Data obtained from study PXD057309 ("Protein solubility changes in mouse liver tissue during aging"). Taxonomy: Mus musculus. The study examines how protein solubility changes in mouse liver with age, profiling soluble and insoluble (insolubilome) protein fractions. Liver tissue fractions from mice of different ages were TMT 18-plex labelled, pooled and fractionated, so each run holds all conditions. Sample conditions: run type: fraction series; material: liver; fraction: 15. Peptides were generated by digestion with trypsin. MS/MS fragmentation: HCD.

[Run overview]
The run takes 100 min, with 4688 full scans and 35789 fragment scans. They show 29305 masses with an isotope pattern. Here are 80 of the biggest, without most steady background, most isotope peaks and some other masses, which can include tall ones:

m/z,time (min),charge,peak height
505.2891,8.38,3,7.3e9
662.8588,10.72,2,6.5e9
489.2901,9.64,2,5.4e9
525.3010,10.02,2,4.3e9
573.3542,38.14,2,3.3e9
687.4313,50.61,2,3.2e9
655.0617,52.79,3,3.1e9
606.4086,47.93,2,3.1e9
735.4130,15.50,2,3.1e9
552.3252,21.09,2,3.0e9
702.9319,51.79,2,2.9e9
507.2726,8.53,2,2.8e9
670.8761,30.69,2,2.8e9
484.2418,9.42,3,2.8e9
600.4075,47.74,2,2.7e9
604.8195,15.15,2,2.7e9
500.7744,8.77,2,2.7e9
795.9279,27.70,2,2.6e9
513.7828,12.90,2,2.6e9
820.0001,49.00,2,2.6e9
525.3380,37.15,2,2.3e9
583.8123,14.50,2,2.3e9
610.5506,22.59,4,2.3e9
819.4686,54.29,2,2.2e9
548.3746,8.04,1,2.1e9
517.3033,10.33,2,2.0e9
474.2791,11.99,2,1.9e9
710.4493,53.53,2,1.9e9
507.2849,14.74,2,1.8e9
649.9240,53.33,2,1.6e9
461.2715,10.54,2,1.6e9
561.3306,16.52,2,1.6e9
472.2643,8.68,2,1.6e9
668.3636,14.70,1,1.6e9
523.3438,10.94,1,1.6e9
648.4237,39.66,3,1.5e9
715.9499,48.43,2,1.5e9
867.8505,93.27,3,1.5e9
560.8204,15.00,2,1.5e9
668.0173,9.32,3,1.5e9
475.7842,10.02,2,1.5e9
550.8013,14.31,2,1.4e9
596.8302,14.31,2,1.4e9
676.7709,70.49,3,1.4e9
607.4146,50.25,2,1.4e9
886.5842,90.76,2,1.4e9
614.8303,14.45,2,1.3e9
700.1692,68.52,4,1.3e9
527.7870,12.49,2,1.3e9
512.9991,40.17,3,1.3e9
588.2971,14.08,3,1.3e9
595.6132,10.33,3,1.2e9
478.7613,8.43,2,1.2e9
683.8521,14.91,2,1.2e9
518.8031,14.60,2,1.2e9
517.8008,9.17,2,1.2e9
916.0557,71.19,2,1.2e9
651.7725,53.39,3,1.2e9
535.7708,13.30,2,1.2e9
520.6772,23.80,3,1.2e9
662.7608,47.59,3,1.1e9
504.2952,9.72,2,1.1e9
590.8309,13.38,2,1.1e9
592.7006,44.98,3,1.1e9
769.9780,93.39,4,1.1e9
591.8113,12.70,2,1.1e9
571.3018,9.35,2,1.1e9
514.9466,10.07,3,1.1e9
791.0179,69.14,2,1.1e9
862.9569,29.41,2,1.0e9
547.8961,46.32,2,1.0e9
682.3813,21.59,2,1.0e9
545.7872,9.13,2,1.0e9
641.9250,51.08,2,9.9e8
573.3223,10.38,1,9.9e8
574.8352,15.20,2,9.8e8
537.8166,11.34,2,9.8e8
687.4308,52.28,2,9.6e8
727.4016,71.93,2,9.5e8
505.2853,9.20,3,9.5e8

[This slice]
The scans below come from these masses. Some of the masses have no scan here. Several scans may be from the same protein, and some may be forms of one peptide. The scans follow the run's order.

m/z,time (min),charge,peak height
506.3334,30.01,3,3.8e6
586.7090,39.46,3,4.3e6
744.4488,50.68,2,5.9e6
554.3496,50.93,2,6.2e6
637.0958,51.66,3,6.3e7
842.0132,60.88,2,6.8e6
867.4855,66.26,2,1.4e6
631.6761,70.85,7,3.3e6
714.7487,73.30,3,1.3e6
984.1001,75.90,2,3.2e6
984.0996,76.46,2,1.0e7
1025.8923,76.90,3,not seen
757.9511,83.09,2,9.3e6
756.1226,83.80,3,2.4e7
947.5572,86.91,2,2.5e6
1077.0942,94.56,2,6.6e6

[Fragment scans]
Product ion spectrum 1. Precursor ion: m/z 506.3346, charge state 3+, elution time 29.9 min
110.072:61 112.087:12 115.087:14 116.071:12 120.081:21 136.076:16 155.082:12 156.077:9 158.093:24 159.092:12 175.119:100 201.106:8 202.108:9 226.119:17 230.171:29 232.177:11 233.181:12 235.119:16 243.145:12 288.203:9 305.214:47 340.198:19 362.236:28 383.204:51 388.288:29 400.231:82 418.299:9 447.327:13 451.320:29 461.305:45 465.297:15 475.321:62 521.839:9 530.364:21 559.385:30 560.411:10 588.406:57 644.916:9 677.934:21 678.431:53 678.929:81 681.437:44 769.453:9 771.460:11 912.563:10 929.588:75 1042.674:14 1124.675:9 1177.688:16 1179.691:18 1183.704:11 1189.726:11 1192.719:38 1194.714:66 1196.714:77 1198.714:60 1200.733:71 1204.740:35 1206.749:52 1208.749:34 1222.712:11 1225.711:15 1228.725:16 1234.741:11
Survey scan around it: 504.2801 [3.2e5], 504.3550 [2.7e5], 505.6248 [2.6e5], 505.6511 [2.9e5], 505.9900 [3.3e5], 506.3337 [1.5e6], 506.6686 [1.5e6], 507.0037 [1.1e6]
Sequences that fit:
- [+304.2071]-GLLPK[+304.2071]PGAR 99%
Source protein: Solute carrier organic anion transporter family member 2A1 (Slco2a1, Q9EPT5)
Annotated peaks: y1 (175.119), y4 (400.231), y6 (929.588), y6++ (465.297), y7 (1042.674), y7++ (521.839), b1 (362.236), b2 (475.321), b3 (588.406), b5++ (559.385), y1-NH3 (158.093), y4-NH3 (383.204), y6-NH3 (912.563), a2 (447.327), a3 (560.411), internal-PGA (226.119), Imm-R-NH3 (112.087), whole tag (305.214)

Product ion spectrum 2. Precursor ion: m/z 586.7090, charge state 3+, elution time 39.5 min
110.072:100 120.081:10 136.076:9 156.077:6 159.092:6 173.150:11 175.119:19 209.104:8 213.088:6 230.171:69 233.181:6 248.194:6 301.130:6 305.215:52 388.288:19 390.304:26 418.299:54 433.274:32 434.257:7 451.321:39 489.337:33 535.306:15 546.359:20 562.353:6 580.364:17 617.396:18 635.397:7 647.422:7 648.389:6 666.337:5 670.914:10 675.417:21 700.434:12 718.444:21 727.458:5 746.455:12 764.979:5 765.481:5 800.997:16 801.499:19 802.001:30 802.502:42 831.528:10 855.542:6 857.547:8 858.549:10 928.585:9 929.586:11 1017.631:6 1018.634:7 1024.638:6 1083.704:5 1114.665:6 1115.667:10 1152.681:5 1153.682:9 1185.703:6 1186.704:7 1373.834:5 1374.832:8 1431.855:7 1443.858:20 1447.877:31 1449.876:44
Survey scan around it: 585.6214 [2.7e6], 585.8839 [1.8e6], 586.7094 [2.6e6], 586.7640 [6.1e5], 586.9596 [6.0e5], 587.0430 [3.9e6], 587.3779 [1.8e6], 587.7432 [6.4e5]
Sequences that fit:
- [+304.2071]-LAWAK[+304.2071]EK[+304.2071] 99%
Source protein: Hydroxyacylglutathione hydrolase, mitochondrial (Hagh, Q99KB8)
Annotated peaks: y1 (451.321), y2 (580.364), y4 (1083.704), y5++ (635.397), y6++ (670.914), b1 (418.299), b2 (489.337), b3 (675.417), b4 (746.455), y2-H2O (562.353), a1 (390.304), a3 (647.422), Imm-W (159.092), whole tag (305.215)

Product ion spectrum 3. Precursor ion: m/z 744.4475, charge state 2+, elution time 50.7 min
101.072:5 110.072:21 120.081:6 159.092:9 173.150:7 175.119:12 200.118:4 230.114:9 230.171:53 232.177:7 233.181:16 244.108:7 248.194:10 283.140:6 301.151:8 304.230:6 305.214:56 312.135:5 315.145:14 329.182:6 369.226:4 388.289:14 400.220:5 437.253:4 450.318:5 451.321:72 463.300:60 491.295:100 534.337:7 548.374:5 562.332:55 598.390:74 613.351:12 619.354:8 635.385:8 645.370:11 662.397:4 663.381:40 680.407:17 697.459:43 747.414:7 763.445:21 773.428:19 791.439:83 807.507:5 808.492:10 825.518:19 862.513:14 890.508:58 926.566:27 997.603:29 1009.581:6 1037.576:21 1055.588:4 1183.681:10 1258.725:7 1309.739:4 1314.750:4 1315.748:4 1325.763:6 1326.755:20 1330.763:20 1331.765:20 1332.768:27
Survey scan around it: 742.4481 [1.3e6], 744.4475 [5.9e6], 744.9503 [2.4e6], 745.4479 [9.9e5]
Sequences that fit:
- [+304.2071]-WATQVFK[+304.2071] 99%
Source protein: Conserved oligomeric Golgi complex subunit 7 (Cog7, Q3UM29) (or a close relative)
Annotated peaks: y1 (451.321), y2 (598.390), y3 (697.459), y4 (825.518), y5 (926.566), y6 (997.603), b1 (491.295), b2 (562.332), b3 (663.381), b4 (791.439), b5 (890.508), b6 (1037.576), y4-H2O (807.507), y4-NH3 (808.492), b3-H2O (645.370), b4-H2O (773.428), a1 (463.300), a2 (534.337), a3 (635.385), a4 (763.445), a5 (862.513), a6 (1009.581), internal-TQ (230.114), internal-ATQ-H2O (283.140), internal-ATQ (301.151), internal-TQV (329.182), internal-ATQV (400.220), Imm-Q (101.072), Imm-F (120.081), Imm-W (159.092), whole tag (305.214)

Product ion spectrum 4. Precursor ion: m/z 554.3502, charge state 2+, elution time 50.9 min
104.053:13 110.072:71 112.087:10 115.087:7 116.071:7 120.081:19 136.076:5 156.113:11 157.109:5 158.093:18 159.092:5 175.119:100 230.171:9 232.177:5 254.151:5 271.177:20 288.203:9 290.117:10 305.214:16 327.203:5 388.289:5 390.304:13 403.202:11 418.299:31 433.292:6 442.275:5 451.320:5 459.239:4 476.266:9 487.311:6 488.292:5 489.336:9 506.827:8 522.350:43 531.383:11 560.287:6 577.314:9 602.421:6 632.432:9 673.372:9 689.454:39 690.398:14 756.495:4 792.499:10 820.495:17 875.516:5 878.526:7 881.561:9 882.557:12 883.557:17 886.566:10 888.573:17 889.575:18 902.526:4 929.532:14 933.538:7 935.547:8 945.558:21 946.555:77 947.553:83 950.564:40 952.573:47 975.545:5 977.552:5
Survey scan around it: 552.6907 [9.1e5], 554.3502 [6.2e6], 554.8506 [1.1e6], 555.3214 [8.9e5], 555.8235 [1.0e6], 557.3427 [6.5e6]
Sequences that fit:
- [+304.2071]-ILTGMLR 50%
- [+304.2071]-LITGMLR 50%
The sequence fits with Ile and with Leu.
Source protein: Vesicle transport through interaction with t-SNAREs homolog 1A (Vti1a, O89116)
Annotated peaks under the best match: y1 (175.119), y2 (288.203), y4 (476.266), y5 (577.314), y6 (690.398), b1 (418.299), b2 (531.383), b3 (632.432), b4 (689.454), b5 (820.495), y1-H2O (157.109), y1-NH3 (158.093), y2-NH3 (271.177), y4-NH3 (459.239), y5-NH3 (560.287), y6-NH3 (673.372), a1 (390.304), a5 (792.499), internal-TGM (290.117), internal-LTGM (403.202), Imm-M (104.053), Imm-R-NH3 (112.087), whole tag (305.214)

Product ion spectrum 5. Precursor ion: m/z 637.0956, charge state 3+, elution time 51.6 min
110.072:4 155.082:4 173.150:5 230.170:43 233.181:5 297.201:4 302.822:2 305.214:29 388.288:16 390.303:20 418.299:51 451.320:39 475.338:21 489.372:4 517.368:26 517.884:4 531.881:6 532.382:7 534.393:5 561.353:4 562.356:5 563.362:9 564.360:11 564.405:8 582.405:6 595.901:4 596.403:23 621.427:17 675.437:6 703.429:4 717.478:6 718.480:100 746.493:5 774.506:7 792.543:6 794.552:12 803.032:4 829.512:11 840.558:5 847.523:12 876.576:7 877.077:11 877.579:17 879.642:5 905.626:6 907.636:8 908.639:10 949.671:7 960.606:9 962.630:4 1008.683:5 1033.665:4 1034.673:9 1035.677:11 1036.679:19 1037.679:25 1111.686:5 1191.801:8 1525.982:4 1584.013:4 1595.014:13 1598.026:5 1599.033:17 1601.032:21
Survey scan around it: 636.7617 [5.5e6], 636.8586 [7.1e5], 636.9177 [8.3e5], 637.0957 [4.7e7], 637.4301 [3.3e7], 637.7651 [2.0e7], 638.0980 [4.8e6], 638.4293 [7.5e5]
Sequences that fit:
- [+304.2071]-LVK[+304.2071]LEPGLK[+304.2071] 99%
Source protein: Hydroxyacylglutathione hydrolase, mitochondrial (Hagh, Q99KB8)
Annotated peaks: y1 (451.320), y2 (564.405), y3 (621.427), y4 (718.480), y5 (847.523), y6 (960.606), y8++ (746.493), b1 (418.299), b2 (517.368), b3 (949.671), b3++ (475.338), b4++ (531.881), b5 (1191.801), b5++ (596.403), y5-H2O (829.512), a1 (390.303), a2 (489.372), internal-PG (155.082), internal-VK[+304.2071] (532.382), internal-K[+304.2071]LE (675.437), internal-VK[+304.2071]LE (774.506), whole tag (305.214)

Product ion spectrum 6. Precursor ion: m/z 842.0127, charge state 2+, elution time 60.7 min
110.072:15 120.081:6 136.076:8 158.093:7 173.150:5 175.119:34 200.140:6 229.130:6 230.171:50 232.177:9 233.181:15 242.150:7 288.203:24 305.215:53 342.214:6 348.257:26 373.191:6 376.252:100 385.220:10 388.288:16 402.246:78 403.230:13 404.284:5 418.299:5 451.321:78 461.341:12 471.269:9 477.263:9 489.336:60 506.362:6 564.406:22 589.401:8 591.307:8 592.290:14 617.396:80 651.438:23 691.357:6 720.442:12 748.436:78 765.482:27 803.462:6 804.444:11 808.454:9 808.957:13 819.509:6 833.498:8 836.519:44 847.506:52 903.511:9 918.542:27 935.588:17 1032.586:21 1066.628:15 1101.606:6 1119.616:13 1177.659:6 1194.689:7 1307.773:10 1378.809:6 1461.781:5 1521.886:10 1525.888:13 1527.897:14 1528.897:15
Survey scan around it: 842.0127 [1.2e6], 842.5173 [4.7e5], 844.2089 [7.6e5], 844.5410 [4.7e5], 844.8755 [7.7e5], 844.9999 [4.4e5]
Sequences that fit:
- [+304.2071]-AIQMVANSLK[+304.2071] 99%
Source protein: RAC-beta serine/threonine-protein kinase (Akt2, Q60823)
Annotated peaks: y1 (451.321), y2 (564.406), y3 (651.438), y4 (765.482), y5 (836.519), y6 (935.588), y7 (1066.628), y8 (1194.689), y9 (1307.773), b1 (376.252), b2 (489.336), b3 (617.396), b4 (748.436), b5 (847.506), b6 (918.542), b7 (1032.586), b8 (1119.616), y8-NH3 (1177.659), b8-H2O (1101.606), a1 (348.257), a2 (461.341), a3 (589.401), a4 (720.442), a5 (819.509), parent-NH3++ (833.498), internal-IQ (242.150), internal-IQM (373.191), whole tag (305.215)

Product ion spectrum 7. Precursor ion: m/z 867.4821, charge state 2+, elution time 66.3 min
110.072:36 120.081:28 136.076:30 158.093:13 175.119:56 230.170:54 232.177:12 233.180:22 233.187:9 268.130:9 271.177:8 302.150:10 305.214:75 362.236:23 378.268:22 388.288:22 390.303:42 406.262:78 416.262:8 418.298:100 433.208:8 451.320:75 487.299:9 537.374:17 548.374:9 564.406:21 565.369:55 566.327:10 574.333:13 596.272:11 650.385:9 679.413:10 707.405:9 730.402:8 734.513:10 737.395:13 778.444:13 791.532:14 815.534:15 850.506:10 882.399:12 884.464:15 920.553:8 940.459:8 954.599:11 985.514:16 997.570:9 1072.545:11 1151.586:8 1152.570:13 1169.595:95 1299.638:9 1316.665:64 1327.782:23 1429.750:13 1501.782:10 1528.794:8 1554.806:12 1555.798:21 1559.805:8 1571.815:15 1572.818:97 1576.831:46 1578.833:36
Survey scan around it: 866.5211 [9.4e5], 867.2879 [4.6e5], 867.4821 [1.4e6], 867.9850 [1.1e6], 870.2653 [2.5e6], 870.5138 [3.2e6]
Sequences that fit:
- [+304.2071]-LFPSTFYSAQLR 99%
Source protein: Tenascin XB (Tnxb, A0A5F8MPH8)
Annotated peaks: y1 (175.119), y3 (416.262), y4 (487.299), y5 (574.333), y6 (737.395), y7 (884.464), y8 (985.514), y9 (1072.545), y10 (1169.595), y11 (1316.665), b1 (418.298), b2 (565.369), b5 (850.506), b6 (997.570), y1-NH3 (158.093), y2-NH3 (271.177), y10-H2O (1151.586), y10-NH3 (1152.570), y11-NH3 (1299.638), a1 (390.303), a2 (537.374), internal-FPST (433.208), internal-PSTFY (596.272), Imm-F (120.081), Imm-Y (136.076), whole tag (305.214)
Further peaks fit a co-eluting peptide: [+304.2071]-TPFGAYGGLLK[+304.2071]/2 at m/z 866.52, with y1 (451.320), y2 (564.406), b3 (650.385), b4 (707.405), y4 (734.513), b5 (778.444), y5 (791.532), y6 (954.599)

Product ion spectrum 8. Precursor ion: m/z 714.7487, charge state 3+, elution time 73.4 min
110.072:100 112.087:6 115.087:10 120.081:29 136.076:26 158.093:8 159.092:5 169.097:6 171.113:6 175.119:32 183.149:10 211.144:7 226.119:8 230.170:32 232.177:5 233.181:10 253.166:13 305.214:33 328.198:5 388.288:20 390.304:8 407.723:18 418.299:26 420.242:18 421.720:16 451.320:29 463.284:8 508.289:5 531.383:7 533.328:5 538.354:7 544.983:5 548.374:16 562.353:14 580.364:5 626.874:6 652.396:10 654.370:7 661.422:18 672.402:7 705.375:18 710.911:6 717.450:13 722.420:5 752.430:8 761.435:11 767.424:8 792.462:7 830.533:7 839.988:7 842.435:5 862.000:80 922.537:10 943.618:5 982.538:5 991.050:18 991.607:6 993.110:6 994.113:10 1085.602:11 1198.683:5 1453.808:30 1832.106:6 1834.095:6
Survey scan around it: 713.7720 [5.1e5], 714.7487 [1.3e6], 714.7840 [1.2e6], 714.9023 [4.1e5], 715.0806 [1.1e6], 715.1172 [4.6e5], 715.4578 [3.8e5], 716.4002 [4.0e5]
Sequences that fit:
- [+304.2071]-DLRPGTLYSLTLYGLR 99%
Source protein: Tenascin XB (Tnxb, A0A5F8MPH8)
Annotated peaks: y1 (175.119), y4 (508.289), y6 (722.420), y8 (922.537), y9 (1085.602), y10 (1198.683), y13 (1453.808), y15++ (862.000), b1 (420.242), b2 (533.328), b9++ (654.370), b10++ (710.911), b11++ (761.435), y1-NH3 (158.093), y3-NH3 (328.198), b3-NH3 (672.402), b11-H2O++ (752.430), Imm-R-NH3 (112.087), Imm-Y (136.076), whole tag (305.214)

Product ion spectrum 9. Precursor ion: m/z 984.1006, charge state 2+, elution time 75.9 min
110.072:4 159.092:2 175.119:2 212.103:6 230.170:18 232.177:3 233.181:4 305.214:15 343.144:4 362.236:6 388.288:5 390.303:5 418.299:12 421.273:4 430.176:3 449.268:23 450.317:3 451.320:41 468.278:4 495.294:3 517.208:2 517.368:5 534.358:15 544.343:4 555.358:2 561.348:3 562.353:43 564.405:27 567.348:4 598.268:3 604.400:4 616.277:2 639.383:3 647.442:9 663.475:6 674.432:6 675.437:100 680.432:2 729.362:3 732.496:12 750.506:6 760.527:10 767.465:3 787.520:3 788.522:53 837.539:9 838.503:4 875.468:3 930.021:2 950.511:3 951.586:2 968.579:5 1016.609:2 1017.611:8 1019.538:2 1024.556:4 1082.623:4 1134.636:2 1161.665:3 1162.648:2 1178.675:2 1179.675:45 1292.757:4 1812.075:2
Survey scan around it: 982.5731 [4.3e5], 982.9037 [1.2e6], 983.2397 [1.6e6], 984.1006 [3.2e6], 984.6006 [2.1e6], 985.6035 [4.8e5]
Sequences that fit:
- [+304.2071]-GSILIPNMSSVLK[+304.2071] 99%
Source protein: Cytochrome P450 2D10 (Cyp2d10, P24456)
Annotated peaks: y1 (451.320), y2 (564.405), y3 (663.475), y4 (750.506), y5 (837.539), y6 (968.579), y7 (1082.623), y8 (1179.675), y9 (1292.757), b1 (362.236), b2 (449.268), b3 (562.353), b4 (675.437), b5 (788.522), y4-H2O (732.496), y8-H2O (1161.665), y8-NH3 (1162.648), b3-H2O (544.343), a2 (421.273), a3 (534.358), a4 (647.442), a5 (760.527), internal-PN (212.103), internal-PNM (343.144), internal-PNMS (430.176), internal-PNMSS (517.208), internal-PNMSSV (616.277), whole tag (305.214)
Further peaks fit a co-eluting peptide: [+304.2071]-YVISAIPPALGMK[+304.2071]/2 at m/z 984.60, with b2 (567.348), y3 (639.383), b3 (680.432), b4 (767.465), b5 (838.503), b6 (951.586), y7 (1017.611)

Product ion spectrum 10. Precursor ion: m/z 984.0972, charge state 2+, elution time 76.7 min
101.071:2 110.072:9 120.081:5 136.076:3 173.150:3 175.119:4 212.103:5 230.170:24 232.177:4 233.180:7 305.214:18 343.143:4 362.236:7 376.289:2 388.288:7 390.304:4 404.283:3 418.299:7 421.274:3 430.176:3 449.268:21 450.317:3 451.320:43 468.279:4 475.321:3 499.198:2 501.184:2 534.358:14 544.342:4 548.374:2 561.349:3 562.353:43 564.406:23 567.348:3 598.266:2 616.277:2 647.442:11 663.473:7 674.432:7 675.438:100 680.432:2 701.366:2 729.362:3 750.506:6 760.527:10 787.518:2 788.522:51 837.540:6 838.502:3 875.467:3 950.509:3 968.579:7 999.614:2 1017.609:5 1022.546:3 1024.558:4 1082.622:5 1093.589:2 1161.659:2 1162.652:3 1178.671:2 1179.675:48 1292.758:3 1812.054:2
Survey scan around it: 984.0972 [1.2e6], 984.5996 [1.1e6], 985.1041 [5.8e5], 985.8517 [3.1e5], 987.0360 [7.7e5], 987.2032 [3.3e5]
The same precursor as scan 9. The peaks in common include that scan's y2, y3, y4, y5, y6, y7, y8 and y9.
Sequences that fit:
- [+304.2071]-GSILIPNMSSVLK[+304.2071] 99%
Source protein: Cytochrome P450 2D10 (Cyp2d10, P24456)
Annotated peaks: y1 (451.320), y2 (564.406), y3 (663.473), y4 (750.506), y5 (837.540), y6 (968.579), y7 (1082.622), y8 (1179.675), y9 (1292.758), b1 (362.236), b2 (449.268), b3 (562.353), b4 (675.438), b5 (788.522), b7 (999.614), y8-H2O (1161.659), y8-NH3 (1162.652), b3-H2O (544.342), a2 (421.274), a3 (534.358), a4 (647.442), a5 (760.527), internal-PN (212.103), internal-PNM (343.143), internal-PNMS (430.176), internal-PNMSSV (616.277), whole tag (305.214)

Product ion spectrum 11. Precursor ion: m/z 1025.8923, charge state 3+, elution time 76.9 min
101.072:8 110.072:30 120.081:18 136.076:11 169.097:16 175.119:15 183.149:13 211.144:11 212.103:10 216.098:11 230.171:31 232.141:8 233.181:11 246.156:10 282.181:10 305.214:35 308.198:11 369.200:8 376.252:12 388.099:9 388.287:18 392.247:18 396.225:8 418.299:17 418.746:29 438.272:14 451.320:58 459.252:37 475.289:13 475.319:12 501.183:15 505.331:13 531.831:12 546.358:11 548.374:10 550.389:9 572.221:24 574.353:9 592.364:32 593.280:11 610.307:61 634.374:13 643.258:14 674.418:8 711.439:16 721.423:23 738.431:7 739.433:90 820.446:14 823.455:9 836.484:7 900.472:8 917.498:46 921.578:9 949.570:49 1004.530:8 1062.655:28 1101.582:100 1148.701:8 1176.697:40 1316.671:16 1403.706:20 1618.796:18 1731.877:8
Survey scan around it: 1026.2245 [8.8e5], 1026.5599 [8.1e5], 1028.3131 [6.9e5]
Sequences that fit:
- [+304.2071]-SLSFPILNPALSQSSQPSPPLPGSHGR 99%
Source protein: RING finger protein 214 (Rnf214, Q8BFU3)
Annotated peaks: y1 (175.119), y2 (232.141), y3 (369.200), y6 (610.307), y8 (820.446), y9 (917.498), y9++ (459.252), y10 (1004.530), y11 (1101.582), y13 (1316.671), y14 (1403.706), y16 (1618.796), y17 (1731.877), b1 (392.247), b2 (505.331), b3 (592.364), b4 (739.433), b5 (836.484), b6 (949.570), b7 (1062.655), b8 (1176.697), y6-NH3 (593.280), y9-NH3 (900.472), b3-H2O (574.353), b4-H2O (721.423), a4 (711.439), a6 (921.578), a8 (1148.701), internal-PA (169.097), internal-PI-CO (183.149), internal-PI (211.144), internal-NP (212.103), internal-SQ (216.098), internal-PAL (282.181), internal-PPL (308.198), internal-LNPA (396.225), internal-PILN (438.272), Imm-Q (101.072), Imm-H (110.072), Imm-F (120.081), whole tag (305.214)

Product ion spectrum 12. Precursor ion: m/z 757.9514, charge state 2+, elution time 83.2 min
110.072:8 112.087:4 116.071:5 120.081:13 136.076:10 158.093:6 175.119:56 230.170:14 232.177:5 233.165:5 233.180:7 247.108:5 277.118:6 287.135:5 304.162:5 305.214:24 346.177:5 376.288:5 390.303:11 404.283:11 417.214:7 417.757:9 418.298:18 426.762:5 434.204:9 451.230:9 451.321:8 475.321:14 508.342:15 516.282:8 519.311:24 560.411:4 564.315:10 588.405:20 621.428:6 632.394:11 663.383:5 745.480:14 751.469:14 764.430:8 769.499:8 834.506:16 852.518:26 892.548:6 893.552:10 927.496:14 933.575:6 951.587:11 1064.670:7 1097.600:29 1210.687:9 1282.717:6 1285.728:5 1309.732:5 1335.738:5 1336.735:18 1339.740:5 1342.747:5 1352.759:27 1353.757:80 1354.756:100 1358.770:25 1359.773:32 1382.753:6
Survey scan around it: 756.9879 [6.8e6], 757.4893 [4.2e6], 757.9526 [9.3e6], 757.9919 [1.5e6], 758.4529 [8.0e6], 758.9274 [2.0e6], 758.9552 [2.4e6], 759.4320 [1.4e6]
Sequences that fit:
- [+304.2071]-LGIYTVLFER 99%
Source protein: Mitochondrial 2-oxoglutarate/malate carrier protein (Slc25a11, Q9CR62)
Annotated peaks: y1 (175.119), y2 (304.162), y3 (451.230), y4 (564.315), y5 (663.383), y6 (764.430), y7 (927.496), y9 (1097.600), b1 (418.298), b2 (475.321), b3 (588.405), b4 (751.469), b5 (852.518), b6 (951.587), b7 (1064.670), y1-NH3 (158.093), y2-NH3 (287.135), y3-NH3 (434.204), b5-H2O (834.506), b6-H2O (933.575), a1 (390.303), a3 (560.411), Imm-R-NH3 (112.087), Imm-F (120.081), Imm-Y (136.076), whole tag (305.214)
Further peaks fit a co-eluting peptide: [+304.2071]-VDLLFLGK[+304.2071]/2 at m/z 756.99, with y1 (451.321), y2 (508.342), b2 (519.311), y3 (621.428), b3 (632.394), b4 (745.480), b5 (892.548)

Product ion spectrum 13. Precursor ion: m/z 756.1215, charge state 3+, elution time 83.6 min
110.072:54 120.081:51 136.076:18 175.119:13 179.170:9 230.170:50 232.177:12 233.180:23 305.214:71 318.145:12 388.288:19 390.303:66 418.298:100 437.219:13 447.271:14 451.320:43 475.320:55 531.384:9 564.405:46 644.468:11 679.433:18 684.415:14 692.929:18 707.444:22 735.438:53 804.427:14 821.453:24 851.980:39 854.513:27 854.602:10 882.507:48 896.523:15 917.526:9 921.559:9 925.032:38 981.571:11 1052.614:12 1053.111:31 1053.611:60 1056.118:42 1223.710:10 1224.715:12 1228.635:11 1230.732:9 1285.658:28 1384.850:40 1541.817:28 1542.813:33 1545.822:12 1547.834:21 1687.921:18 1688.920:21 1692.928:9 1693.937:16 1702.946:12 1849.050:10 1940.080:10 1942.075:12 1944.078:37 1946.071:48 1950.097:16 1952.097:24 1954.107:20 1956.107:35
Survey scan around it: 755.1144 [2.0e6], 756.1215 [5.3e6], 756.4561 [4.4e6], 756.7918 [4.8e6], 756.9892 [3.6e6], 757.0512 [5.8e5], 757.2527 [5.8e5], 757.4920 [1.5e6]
Sequences that fit:
- [+304.2071]-IGPYFPPLRLEDLK[+304.2071] 99%
Source protein: Lipase maturation factor 1 (Lmf1, Q3U3R4)
Annotated peaks: y1 (451.320), y2 (564.405), y3 (679.433), y5 (921.559), y9 (1384.850), y9++ (692.929), y12++ (896.523), y13 (1849.050), y13++ (925.032), b1 (418.298), b2 (475.320), b4 (735.438), b5 (882.507), b12 (1702.946), b12++ (851.980), y9-NH3++ (684.415), a1 (390.303), a4 (707.444), a5 (854.513), internal-GPY (318.145), Imm-F (120.081), Imm-Y (136.076), whole tag (305.214)

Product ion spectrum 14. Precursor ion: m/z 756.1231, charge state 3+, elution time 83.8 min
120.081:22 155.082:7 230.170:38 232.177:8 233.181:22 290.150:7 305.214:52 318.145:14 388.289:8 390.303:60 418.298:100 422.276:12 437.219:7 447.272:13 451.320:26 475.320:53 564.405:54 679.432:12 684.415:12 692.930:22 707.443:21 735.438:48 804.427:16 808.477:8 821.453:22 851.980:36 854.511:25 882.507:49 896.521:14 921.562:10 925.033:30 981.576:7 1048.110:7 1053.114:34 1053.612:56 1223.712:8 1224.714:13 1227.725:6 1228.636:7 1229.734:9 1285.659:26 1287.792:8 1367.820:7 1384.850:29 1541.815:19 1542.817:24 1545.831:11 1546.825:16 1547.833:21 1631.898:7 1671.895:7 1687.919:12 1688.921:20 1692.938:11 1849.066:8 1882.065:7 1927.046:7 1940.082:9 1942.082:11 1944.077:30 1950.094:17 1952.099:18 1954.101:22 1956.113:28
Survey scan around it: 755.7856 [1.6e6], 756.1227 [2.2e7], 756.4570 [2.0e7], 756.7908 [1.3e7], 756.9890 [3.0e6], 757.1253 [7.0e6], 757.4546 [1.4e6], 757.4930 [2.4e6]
The same precursor as scan 13 and at about the same time. Shared peaks include scan 13's y2, y3, y5, y9, y9++, y12++, y13 and y13++.
Sequences that fit:
- [+304.2071]-IGPYFPPLRLEDLK[+304.2071] 99%
Source protein: Lipase maturation factor 1 (Lmf1, Q3U3R4)
Annotated peaks: y1 (451.320), y2 (564.405), y3 (679.432), y4 (808.477), y5 (921.562), y8 (1287.792), y9 (1384.850), y9++ (692.930), y12++ (896.521), y13 (1849.066), y13++ (925.033), b1 (418.298), b2 (475.320), b4 (735.438), b5 (882.507), b12++ (851.980), y9-NH3 (1367.820), y9-NH3++ (684.415), a1 (390.303), a4 (707.443), a5 (854.511), internal-GP (155.082), internal-GPY (318.145), Imm-F (120.081), whole tag (305.214)

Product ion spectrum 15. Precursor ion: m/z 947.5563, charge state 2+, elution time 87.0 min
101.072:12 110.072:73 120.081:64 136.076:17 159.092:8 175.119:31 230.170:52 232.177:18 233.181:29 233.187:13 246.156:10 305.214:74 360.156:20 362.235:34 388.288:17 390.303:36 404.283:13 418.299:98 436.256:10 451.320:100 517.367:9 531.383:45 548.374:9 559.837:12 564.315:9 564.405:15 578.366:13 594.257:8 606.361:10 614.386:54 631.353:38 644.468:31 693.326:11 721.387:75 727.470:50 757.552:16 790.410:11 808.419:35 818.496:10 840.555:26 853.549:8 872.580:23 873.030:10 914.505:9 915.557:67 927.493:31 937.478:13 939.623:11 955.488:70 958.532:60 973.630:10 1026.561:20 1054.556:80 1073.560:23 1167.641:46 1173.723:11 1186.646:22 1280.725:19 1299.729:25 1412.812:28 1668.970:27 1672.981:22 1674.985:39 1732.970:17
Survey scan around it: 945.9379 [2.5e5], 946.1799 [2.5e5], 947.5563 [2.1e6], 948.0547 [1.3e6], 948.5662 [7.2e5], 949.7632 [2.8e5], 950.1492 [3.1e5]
Sequences that fit:
- [+304.2071]-GPFDSFVILYK[+304.2071] 99%
Source protein: Tenascin XB (Tnxb, A0A5F8MPH8)
Annotated peaks: y1 (451.320), y2 (614.386), y3 (727.470), y4 (840.555), y5 (939.623), y7 (1173.723), b1 (362.235), b3 (606.361), b4 (721.387), b5 (808.419), b6 (955.488), b7 (1054.556), b8 (1167.641), b9 (1280.725), b5-H2O (790.410), b6-H2O (937.478), a3 (578.366), a6 (927.493), a7 (1026.561), internal-PFD (360.156), internal-PFDSF (594.257), internal-PFDSFV (693.326), Imm-F (120.081), Imm-Y (136.076), whole tag (305.214)

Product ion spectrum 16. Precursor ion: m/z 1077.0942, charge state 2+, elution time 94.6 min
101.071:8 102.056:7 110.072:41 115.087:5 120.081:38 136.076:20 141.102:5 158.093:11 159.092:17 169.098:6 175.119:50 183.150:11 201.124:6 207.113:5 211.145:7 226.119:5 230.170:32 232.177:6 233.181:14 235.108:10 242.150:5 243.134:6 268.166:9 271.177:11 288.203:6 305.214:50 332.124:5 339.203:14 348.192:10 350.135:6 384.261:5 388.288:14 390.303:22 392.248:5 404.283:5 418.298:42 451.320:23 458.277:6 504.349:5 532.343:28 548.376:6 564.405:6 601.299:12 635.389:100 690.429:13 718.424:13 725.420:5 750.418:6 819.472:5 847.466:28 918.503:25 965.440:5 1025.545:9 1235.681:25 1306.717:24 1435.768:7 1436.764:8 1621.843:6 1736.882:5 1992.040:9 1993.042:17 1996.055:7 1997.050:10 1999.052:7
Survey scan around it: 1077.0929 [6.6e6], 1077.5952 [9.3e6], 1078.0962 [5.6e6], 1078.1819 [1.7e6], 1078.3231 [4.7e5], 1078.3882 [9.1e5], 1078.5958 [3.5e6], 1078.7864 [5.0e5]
Sequences that fit:
- [+304.2071]-LNWEAPLGAFDSFLLR 99%
Source protein: Tenascin XB (Tnxb, A0A5F8MPH8)
Annotated peaks: y1 (175.119), y2 (288.203), y5 (635.389), y6 (750.418), y9 (1025.545), y11 (1235.681), y12 (1306.717), y13 (1435.768), y14 (1621.843), b1 (418.298), b2 (532.343), b3 (718.424), b4 (847.466), b5 (918.503), y1-NH3 (158.093), y2-NH3 (271.177), y3-NH3 (384.261), a1 (390.303), a2 (504.349), a3 (690.429), a4 (819.472), internal-AP-CO (141.102), internal-AP (169.098), internal-PL-CO (183.150), internal-SF-CO (207.113), internal-PL (211.145), internal-SF (235.108), internal-LGA (242.150), internal-PLG (268.166), internal-FDS-H2O (332.124), internal-APLG (339.203), internal-SFL (348.192), internal-FDS (350.135), internal-PLGAFD (601.299), Imm-E (102.056), Imm-F (120.081), Imm-W (159.092), whole tag (305.214), y13 M+1 (1436.764)

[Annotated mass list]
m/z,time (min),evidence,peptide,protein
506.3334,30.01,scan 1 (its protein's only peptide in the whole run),[+304.2071]-GLLPK[+304.2071]PGAR,Slco2a1 (rests on one peptide)
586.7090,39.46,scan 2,[+304.2071]-LAWAK[+304.2071]EK[+304.2071],Hagh
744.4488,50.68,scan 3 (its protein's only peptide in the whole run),[+304.2071]-WATQVFK[+304.2071],Cog7 (or a close relative) (rests on one peptide)
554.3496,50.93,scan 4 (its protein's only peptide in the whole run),[+304.2071]-ILTGMLR (I or L uncertain),Vti1a (rests on one peptide)
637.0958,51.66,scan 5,[+304.2071]-LVK[+304.2071]LEPGLK[+304.2071],Hagh
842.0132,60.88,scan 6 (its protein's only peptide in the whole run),[+304.2071]-AIQMVANSLK[+304.2071],Akt2 (rests on one peptide)
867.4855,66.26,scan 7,[+304.2071]-LFPSTFYSAQLR,Tnxb
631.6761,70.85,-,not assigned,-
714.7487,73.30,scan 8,[+304.2071]-DLRPGTLYSLTLYGLR,Tnxb
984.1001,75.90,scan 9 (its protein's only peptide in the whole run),[+304.2071]-GSILIPNMSSVLK[+304.2071],Cyp2d10 (rests on one peptide)
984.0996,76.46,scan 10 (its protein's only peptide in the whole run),[+304.2071]-GSILIPNMSSVLK[+304.2071],Cyp2d10 (rests on one peptide)
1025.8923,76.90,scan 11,[+304.2071]-SLSFPILNPALSQSSQPSPPLPGSHGR,Rnf214
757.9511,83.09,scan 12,[+304.2071]-LGIYTVLFER,Slc25a11
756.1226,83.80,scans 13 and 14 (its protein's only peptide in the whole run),[+304.2071]-IGPYFPPLRLEDLK[+304.2071],Lmf1 (rests on one peptide)
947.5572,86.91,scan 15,[+304.2071]-GPFDSFVILYK[+304.2071],Tnxb
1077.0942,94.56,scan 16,[+304.2071]-LNWEAPLGAFDSFLLR,Tnxb

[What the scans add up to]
- Scans 2 and 5: 2 peptides of Hydroxyacylglutathione hydrolase, mitochondrial (Hagh, Q99KB8). These scans cover residues 115-123 and 246-252 of its 309 residues.
- Scans 7, 8, 15 and 16: 4 peptides of Tenascin XB (Tnxb, A0A5F8MPH8). These scans cover residues 1509-1519, 3785-3800, 3834-3849 and 4103-4114 of its 4356 residues.